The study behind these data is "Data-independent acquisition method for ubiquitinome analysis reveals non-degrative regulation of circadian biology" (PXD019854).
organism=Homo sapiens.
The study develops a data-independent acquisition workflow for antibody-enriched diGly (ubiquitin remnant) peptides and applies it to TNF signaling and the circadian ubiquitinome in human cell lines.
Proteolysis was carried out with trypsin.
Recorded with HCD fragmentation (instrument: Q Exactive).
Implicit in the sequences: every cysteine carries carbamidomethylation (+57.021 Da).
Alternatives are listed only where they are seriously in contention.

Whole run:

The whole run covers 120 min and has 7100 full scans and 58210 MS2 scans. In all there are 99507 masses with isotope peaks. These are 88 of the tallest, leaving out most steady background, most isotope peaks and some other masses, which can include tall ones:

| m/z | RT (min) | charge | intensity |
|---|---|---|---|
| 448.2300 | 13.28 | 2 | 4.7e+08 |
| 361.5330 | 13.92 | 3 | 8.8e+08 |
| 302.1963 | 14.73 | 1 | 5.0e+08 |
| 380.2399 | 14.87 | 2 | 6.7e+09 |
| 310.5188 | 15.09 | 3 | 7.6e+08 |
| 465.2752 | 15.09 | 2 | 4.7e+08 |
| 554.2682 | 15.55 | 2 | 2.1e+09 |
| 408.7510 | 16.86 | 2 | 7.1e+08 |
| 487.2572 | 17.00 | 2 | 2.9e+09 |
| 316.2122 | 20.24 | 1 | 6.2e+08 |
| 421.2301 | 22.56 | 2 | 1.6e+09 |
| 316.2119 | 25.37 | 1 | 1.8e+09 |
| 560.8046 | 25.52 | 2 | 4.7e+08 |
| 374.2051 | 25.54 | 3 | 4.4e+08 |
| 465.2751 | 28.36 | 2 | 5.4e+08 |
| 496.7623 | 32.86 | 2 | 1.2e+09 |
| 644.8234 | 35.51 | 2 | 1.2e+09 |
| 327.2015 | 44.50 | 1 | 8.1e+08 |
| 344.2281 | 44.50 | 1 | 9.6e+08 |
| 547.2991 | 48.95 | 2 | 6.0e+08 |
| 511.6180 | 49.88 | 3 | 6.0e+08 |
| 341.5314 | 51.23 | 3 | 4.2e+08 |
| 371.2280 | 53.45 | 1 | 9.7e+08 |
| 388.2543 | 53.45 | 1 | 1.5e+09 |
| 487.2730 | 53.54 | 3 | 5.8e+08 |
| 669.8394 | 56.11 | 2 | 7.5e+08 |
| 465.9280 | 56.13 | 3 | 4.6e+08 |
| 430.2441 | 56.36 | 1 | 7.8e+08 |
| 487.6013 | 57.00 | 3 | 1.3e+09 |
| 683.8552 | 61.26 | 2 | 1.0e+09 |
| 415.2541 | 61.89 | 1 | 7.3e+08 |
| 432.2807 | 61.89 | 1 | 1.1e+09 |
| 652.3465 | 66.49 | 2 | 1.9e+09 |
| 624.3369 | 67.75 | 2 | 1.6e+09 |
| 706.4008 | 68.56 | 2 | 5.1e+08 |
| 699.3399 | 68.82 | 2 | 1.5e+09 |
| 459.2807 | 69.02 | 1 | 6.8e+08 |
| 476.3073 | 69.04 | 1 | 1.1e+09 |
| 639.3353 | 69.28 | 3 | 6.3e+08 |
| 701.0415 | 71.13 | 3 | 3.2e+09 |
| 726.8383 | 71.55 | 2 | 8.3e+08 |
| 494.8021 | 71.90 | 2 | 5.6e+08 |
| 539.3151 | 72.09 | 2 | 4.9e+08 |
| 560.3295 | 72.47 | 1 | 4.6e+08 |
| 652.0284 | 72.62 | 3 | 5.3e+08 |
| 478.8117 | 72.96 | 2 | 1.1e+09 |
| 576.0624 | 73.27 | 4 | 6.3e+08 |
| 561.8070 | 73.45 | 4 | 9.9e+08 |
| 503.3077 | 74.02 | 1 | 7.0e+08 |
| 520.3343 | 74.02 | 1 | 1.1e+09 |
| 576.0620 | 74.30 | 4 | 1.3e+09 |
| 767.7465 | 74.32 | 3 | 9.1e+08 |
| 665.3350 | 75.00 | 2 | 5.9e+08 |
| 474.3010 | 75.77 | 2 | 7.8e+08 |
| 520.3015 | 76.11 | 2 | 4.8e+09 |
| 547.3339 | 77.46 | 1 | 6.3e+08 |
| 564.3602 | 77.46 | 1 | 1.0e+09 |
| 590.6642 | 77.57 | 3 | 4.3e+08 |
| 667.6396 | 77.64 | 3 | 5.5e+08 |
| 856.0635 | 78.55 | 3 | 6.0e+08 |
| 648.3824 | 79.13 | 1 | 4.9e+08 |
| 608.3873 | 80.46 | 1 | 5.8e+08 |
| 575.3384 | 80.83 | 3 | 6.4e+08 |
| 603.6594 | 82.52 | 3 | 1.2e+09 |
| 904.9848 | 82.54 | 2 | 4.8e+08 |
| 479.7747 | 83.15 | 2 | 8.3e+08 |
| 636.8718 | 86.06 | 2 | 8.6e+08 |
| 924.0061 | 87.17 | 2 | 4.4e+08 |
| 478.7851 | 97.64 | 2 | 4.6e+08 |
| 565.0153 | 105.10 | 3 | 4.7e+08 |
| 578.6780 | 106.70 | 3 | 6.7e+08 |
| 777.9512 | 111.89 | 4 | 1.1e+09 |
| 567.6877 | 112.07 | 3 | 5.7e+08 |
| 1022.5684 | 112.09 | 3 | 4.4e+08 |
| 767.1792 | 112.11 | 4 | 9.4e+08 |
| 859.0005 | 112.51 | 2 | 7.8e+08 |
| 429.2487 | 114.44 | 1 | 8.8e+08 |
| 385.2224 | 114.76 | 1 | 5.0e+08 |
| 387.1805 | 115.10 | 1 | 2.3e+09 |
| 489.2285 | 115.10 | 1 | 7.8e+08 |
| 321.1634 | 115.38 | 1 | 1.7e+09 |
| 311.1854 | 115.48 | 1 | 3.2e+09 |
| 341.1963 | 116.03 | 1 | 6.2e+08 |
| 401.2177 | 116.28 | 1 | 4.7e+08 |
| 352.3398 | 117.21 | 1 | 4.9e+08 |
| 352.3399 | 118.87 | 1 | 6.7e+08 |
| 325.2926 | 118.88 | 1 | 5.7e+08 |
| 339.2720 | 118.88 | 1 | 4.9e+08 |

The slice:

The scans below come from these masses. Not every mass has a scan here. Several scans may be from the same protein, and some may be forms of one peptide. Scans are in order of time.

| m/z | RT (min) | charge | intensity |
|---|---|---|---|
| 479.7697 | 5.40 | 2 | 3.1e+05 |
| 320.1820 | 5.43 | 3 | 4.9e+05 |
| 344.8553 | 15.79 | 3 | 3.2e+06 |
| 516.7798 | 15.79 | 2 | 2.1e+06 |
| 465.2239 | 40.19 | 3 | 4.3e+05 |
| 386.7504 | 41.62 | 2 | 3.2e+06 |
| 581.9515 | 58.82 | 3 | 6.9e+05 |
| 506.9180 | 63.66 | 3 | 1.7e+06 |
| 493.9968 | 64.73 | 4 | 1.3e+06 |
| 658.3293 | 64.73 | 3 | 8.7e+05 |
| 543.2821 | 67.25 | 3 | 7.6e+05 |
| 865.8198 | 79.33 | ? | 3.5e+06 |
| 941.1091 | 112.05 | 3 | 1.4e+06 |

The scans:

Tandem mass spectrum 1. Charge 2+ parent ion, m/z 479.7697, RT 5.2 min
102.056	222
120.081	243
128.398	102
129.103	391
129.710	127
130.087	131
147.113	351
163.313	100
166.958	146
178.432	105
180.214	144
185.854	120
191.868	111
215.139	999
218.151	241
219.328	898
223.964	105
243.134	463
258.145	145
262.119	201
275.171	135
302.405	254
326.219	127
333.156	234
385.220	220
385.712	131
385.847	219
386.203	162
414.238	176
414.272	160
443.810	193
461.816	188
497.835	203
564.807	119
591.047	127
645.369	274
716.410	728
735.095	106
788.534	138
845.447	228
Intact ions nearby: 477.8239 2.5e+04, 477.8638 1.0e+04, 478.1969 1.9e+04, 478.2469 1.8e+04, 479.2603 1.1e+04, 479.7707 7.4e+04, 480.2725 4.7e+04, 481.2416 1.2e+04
Match: LEAK(+114.04)QQK
P(correct): 0.99
Competing matches: none
Source protein: Small integral membrane protein 11 (SMIM11, P58511)
Annotated peaks: 102.056 imm E | 129.103 y(1)-H2O | 130.087 y(1)-NH3 | 147.113 y(1) | 215.139 a(2) | 243.134 b(2) | 258.145 y(2)-NH3 | 275.171 y(2) | 385.220 y(3)-H2O | 386.203 y(3)-NH3 | 645.369 y(4) | 716.410 y(5) | 845.447 y(6)

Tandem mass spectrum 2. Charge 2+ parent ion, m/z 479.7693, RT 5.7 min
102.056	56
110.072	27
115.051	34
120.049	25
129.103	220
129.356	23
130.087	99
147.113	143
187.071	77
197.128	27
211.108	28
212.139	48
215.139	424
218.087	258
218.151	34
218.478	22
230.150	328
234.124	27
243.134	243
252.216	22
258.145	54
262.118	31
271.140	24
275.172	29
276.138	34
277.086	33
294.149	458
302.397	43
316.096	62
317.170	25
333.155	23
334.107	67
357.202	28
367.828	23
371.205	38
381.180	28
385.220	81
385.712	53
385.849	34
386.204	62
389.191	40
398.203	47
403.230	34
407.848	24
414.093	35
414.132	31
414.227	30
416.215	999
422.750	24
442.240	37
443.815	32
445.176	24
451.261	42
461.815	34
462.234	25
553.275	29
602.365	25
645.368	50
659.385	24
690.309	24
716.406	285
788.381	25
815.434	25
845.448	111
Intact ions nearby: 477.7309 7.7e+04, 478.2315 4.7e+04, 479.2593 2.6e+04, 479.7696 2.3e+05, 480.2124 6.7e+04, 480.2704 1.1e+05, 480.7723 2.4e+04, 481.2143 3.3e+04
Same precursor as scan 1. Recurring here: scan 1's b(2), y(1), y(2), y(4), y(5) and y(6).
Match: LEAK(+114.04)QQK
P(correct): 0.99
Competing matches: none
Source protein: Small integral membrane protein 11 (SMIM11, P58511)
Annotated peaks: 102.056 imm E | 129.103 y(1)-H2O | 130.087 y(1)-NH3 | 147.113 y(1) | 215.139 a(2) | 243.134 b(2) | 258.145 y(2)-NH3 | 275.172 y(2) | 385.220 y(3)-H2O | 386.204 y(3)-NH3 | 398.203 b(6)-NH3++ | 403.230 y(3) | 414.227 y(6)-H2O++ | 442.240 internal-AK(+114.04)Q | 645.368 y(4) | 716.406 y(5) | 845.448 y(6)

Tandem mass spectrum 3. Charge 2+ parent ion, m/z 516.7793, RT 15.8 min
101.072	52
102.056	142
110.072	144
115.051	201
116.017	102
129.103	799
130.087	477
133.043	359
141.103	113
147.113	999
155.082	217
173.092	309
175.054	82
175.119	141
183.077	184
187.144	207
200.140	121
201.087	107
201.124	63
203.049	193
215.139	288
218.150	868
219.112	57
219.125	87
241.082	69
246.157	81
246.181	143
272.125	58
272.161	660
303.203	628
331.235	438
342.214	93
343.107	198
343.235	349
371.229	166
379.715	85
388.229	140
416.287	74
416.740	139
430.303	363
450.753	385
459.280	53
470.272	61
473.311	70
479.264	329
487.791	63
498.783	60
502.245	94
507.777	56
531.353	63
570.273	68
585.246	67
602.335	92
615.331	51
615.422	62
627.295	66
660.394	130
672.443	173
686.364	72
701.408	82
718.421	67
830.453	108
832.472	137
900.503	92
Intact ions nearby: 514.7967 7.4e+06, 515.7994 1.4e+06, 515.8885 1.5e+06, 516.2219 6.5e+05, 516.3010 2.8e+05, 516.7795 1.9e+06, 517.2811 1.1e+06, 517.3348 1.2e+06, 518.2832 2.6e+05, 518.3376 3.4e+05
Match: EACK(+114.04)VLAK
P(correct): 0.99
Competing matches: none
Source protein: Charged multivesicular body protein 2b (CHMP2B, Q9UQN3)
Annotated peaks: 102.056 a(1) | 129.103 y(1)-H2O | 130.087 y(1)-NH3 | 133.043 imm C(cam) | 147.113 y(1) | 173.092 a(2) | 183.077 b(2)-H2O | 200.140 y(2)-H2O | 201.087 b(2) | 201.124 y(2)-NH3 | 218.150 y(2) | 331.235 y(3) | 343.107 b(3)-H2O | 416.740 y(6)++ | 430.303 y(4) | 502.245 internal-CK(+114.04)V | 507.777 p-H2O++ | 585.246 b(4)-H2O | 615.331 internal-CK(+114.04)VL | 672.443 y(5) | 832.472 y(6)

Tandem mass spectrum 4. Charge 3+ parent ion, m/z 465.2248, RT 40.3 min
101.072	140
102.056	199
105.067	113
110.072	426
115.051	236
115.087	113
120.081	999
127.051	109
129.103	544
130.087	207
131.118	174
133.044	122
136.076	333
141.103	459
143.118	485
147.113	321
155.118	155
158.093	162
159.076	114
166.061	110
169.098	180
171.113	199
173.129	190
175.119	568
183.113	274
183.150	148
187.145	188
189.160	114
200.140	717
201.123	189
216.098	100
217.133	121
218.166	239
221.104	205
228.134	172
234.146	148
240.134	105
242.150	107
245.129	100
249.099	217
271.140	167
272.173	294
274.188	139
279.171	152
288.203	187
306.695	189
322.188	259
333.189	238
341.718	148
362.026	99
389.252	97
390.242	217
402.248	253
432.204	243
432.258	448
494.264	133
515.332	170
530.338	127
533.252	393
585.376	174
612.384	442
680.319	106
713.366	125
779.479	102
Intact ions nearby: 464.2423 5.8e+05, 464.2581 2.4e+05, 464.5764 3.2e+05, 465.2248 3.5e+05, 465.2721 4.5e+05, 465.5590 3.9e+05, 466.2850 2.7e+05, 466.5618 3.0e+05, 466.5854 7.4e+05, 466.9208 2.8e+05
Match: NLK(+114.04)EDFTCPR
P(correct): 0.99
Competing matches: none
Source protein: SANT and BTB domain regulator of class switch recombination (SANBR, Q6NSI8)
Annotated peaks: 102.056 imm E | 120.081 imm F | 133.044 imm C(cam) | 158.093 y(1)-NH3 | 175.119 y(1) | 200.140 a(2) | 228.134 b(2) | 272.173 y(2) | 432.204 y(3) | 533.252 y(4) | 680.319 y(5)

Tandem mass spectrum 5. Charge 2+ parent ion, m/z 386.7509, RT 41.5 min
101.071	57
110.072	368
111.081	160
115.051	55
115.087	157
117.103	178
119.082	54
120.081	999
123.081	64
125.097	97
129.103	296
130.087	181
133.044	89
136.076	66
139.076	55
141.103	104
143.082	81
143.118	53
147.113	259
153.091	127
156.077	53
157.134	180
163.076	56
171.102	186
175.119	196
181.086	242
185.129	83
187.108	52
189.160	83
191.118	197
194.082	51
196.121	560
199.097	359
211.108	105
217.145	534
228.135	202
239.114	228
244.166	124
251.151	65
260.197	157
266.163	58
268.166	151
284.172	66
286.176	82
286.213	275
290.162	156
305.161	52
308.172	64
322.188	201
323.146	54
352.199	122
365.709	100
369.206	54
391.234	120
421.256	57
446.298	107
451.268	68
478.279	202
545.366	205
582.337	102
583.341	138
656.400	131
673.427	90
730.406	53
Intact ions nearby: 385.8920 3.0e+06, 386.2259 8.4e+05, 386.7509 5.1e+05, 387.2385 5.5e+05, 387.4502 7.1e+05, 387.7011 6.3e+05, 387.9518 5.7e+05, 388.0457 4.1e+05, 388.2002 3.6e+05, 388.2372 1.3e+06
Match: VQVSVLK
P(correct): 0.85
Competing matches: another sequence or form [0.15]
Source protein: Argininosuccinate synthase (ASS1, P00966)
Annotated peaks: 101.071 imm Q | 129.103 y(1)-H2O | 130.087 y(1)-NH3 | 147.113 y(1) | 211.108 b(2)-NH3 | 228.135 b(2) | 260.197 y(2) | 446.298 y(4) | 545.366 y(5) | 656.400 y(6)-NH3 | 673.427 y(6)

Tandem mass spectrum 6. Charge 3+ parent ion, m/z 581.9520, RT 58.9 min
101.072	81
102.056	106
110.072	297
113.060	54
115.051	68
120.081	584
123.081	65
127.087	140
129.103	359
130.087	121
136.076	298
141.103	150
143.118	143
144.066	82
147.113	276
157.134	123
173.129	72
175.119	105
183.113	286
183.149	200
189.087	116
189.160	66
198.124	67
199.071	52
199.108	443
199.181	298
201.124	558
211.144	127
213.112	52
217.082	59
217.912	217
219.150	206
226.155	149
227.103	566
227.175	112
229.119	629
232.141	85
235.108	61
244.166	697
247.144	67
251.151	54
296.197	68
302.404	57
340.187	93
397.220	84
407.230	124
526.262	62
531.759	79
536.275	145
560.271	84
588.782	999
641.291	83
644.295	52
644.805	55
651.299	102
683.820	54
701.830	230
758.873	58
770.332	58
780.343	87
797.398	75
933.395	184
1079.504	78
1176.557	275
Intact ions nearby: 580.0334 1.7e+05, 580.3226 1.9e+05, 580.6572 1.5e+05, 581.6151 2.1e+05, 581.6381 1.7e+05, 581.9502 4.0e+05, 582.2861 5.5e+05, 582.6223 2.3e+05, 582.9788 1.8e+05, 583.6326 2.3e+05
Match: LDLPEPGK(+114.04)EDEYPK
P(correct): 0.99
Competing matches: none
Source protein: USP6 N-terminal-like protein (USP6NL, Q92738)
Annotated peaks: 102.056 imm E | 129.103 y(1)-H2O | 130.087 y(1)-NH3 | 136.076 imm Y | 147.113 y(1) | 183.149 internal-LP-CO | 199.108 internal-PE-CO | 201.124 a(2) | 211.144 internal-LP | 226.155 y(2)-H2O | 227.103 internal-PE | 229.119 b(2) | 244.166 y(2) | 340.187 internal-LPE | 397.220 internal-PGK(+114.04) | 407.230 y(3) | 526.262 internal-EPGK(+114.04) | 536.275 y(4) | 588.782 y(9)++ | 641.291 internal-PGK(+114.04)ED | 644.295 y(10)-H2O++ | 651.299 y(5) | 701.830 y(11)++ | 770.332 internal-PGK(+114.04)EDE | 780.343 y(6) | 1079.504 y(8) | 1176.557 y(9)

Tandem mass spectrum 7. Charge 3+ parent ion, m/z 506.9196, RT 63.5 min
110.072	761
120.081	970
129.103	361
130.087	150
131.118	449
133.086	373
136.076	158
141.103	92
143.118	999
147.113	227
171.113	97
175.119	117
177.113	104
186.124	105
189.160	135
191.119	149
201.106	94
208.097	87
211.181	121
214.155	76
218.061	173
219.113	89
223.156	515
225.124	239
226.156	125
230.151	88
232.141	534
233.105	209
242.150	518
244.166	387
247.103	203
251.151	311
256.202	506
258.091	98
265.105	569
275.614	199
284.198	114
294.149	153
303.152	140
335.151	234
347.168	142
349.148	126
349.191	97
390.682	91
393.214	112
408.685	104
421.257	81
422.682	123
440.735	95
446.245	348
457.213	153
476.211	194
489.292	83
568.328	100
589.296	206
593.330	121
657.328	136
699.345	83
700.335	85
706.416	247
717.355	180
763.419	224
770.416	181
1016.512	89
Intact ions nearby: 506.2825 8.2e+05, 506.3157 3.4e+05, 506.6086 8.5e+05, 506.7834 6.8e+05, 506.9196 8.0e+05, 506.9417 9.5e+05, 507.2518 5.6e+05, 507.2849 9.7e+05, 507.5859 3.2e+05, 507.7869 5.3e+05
Match: HAM(+15.99)HGFFVQGFPK
P(correct): 0.90
Competing matches: none
Source protein: USP6 N-terminal-like protein (USP6NL, Q92738)
Annotated peaks: 110.072 imm H | 120.081 imm F | 129.103 y(1)-H2O | 130.087 y(1)-NH3 | 147.113 y(1) | 226.156 y(2)-H2O | 244.166 y(2) | 247.103 b(4)++ | 275.614 b(5)++ | 349.148 b(6)++ | 422.682 b(7)++

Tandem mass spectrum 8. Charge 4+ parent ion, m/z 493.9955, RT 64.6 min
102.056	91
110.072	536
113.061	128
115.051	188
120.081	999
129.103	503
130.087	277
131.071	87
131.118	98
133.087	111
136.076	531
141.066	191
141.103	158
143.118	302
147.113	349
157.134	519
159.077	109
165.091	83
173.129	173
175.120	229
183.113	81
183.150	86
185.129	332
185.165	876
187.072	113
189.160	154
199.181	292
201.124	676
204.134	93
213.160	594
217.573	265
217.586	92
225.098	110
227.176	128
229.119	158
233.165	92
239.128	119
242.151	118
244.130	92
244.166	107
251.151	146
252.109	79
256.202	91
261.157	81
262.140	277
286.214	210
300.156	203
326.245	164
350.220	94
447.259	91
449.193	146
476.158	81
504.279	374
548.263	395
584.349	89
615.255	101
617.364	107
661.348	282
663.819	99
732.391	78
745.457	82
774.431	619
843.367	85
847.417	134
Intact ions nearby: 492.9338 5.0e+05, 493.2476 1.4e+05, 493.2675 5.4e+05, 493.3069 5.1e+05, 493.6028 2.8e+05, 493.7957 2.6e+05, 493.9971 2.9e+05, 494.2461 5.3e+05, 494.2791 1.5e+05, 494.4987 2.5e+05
Match: IADLFSHNEVDDLK(+114.04)DK
P(correct): 0.99
Competing matches: none
Source protein: SANT and BTB domain regulator of class switch recombination (SANBR, Q6NSI8)
Annotated peaks: 102.056 imm E | 110.072 imm H | 120.081 imm F | 129.103 y(1)-H2O | 130.087 y(1)-NH3 | 147.113 y(1) | 157.134 a(2) | 185.129 b(2) | 244.130 y(2)-H2O | 262.140 y(2) | 300.156 b(3) | 504.279 y(3) | 617.364 y(4) | 663.819 y(10)++ | 732.391 y(5) | 847.417 y(6)

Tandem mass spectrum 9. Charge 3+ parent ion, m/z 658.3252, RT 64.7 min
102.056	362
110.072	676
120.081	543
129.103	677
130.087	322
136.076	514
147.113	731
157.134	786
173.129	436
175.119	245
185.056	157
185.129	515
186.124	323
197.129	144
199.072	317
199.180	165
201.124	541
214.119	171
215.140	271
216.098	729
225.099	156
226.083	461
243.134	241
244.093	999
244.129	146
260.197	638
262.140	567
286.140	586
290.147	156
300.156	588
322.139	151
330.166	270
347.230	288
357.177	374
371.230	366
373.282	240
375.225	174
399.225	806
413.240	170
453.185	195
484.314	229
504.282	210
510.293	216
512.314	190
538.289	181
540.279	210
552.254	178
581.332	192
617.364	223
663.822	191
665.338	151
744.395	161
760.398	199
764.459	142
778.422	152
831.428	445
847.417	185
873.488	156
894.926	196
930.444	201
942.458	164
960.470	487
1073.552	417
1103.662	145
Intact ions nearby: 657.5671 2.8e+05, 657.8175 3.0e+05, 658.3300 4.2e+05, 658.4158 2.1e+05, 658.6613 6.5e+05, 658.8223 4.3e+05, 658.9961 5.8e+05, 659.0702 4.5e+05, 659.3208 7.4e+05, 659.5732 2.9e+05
Same neutral mass as scan 8, at another charge and at about the same time. The peaks in common include scan 8's b(2), b(3), y(1), y(2), y(3), y(4), y(6) and y(10)++.
Match: IADLFSHNEVDDLK(+114.04)DK
P(correct): 0.99
Competing matches: none
Source protein: SANT and BTB domain regulator of class switch recombination (SANBR, Q6NSI8)
Annotated peaks: 102.056 imm E | 110.072 imm H | 120.081 imm F | 129.103 y(1)-H2O | 130.087 y(1)-NH3 | 147.113 y(1) | 157.134 a(2) | 185.129 b(2) | 244.129 y(2)-H2O | 262.140 y(2) | 300.156 b(3) | 413.240 b(4) | 504.282 y(3) | 617.364 y(4) | 663.822 y(10)++ | 847.417 y(6) | 894.926 y(14)++ | 930.444 y(15)++

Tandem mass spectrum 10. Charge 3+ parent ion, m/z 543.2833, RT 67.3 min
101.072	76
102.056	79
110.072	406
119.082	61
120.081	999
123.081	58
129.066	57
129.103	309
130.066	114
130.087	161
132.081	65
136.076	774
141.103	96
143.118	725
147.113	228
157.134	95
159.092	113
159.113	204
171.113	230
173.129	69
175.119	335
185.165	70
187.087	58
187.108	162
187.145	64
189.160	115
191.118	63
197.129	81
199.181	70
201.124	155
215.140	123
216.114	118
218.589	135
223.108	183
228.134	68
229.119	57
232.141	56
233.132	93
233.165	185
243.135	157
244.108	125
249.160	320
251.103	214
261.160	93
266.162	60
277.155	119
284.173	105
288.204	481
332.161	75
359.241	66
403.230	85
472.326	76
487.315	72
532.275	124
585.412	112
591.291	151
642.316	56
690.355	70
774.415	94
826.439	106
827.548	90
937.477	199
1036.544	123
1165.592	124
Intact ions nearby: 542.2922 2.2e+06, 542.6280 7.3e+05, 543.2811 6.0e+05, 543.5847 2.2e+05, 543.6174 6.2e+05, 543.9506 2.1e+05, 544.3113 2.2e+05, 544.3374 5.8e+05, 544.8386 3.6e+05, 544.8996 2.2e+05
Match: VSYIEVYK(+114.04)EDLR
P(correct): 0.99
Competing matches: none
Source protein: Kinesin-like protein KIF27 (KIF27, Q86VH2)
Annotated peaks: 102.056 imm E | 136.076 imm Y | 159.113 a(2) | 175.119 y(1) | 187.108 b(2) | 288.204 y(2) | 332.161 b(3)-H2O | 403.230 y(3) | 532.275 y(4) | 774.415 y(5) | 937.477 y(6) | 1036.544 y(7) | 1165.592 y(8)

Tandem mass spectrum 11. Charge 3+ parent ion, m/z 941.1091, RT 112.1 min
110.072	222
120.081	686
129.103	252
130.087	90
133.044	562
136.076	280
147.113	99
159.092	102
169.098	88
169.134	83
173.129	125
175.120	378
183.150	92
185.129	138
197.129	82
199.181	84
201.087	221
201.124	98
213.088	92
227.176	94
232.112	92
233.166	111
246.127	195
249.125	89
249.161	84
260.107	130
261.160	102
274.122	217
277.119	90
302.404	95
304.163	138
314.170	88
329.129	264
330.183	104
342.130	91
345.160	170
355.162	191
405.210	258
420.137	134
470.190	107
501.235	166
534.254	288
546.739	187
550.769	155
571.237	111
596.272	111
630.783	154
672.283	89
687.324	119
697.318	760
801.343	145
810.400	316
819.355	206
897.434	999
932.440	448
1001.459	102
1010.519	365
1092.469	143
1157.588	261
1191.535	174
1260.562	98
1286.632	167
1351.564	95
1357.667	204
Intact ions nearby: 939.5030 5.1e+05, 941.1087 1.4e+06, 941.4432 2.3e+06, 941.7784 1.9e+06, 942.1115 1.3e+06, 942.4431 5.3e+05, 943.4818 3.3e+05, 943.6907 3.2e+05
Match: DPEQTTFICVCIAEFLSLYETER
P(correct): 0.99
Competing matches: none
Source protein: ATPase GET3 (GET3, O43681)
Annotated peaks: 120.081 imm F | 133.044 imm C(cam) | 136.076 imm Y | 173.129 internal-LS-CO | 175.120 y(1) | 185.129 internal-IA | 201.087 internal-AE | 201.124 internal-LS | 213.088 b(2) | 232.112 internal-CV-CO | 233.166 internal-FI-CO | 246.127 internal-IC-CO | 249.125 internal-TF | 260.107 internal-CV | 261.160 internal-FI | 274.122 internal-IC | 277.119 internal-EF | 304.163 y(2) | 314.170 internal-IAE | 342.130 b(3) | 345.160 internal-CIA | 355.162 internal-PEQ | 405.210 y(3) | 420.137 internal-CVC | 470.190 b(4) | 534.254 y(4) | 571.237 b(5) | 672.283 b(6) | 697.318 y(5) | 801.343 b(7)-H2O | 810.400 y(6) | 819.355 b(7) | 897.434 y(7) | 932.440 b(8) | 1010.519 y(8) | 1092.469 b(9) | 1157.588 y(9) | 1191.535 b(10) | 1286.632 y(10) | 1351.564 b(11) | 1357.667 y(11)

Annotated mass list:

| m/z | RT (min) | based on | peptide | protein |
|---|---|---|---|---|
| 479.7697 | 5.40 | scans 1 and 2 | LEAK(+114.04)QQK | SMIM11 |
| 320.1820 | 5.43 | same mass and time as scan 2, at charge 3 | LEAK(+114.04)QQK | SMIM11 |
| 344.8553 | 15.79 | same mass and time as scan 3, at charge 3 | EACK(+114.04)VLAK | CHMP2B |
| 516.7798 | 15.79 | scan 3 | EACK(+114.04)VLAK | CHMP2B |
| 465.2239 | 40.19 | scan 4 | NLK(+114.04)EDFTCPR | SANBR |
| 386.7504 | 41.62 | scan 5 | VQVSVLK | ASS1 |
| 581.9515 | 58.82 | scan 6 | LDLPEPGK(+114.04)EDEYPK | USP6NL |
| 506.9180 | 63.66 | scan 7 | HAM(+15.99)HGFFVQGFPK | USP6NL |
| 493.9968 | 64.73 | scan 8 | IADLFSHNEVDDLK(+114.04)DK | SANBR |
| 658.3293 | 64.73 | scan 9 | IADLFSHNEVDDLK(+114.04)DK | SANBR |
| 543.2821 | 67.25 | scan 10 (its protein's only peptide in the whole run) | VSYIEVYK(+114.04)EDLR | KIF27 (rests on one peptide) |
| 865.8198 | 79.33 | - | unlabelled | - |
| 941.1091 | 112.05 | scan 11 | DPEQTTFICVCIAEFLSLYETER | GET3 |

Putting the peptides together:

- Scans 4, 8 and 9: 2 peptides of SANT and BTB domain regulator of class switch recombination (SANBR, Q6NSI8). These scans cover residues 157-166 and 276-291 of its 718 residues.
- Scans 6 and 7: 2 peptides of USP6 N-terminal-like protein (USP6NL, Q92738). These scans cover residues 218-230 and 354-367 of its 828 residues.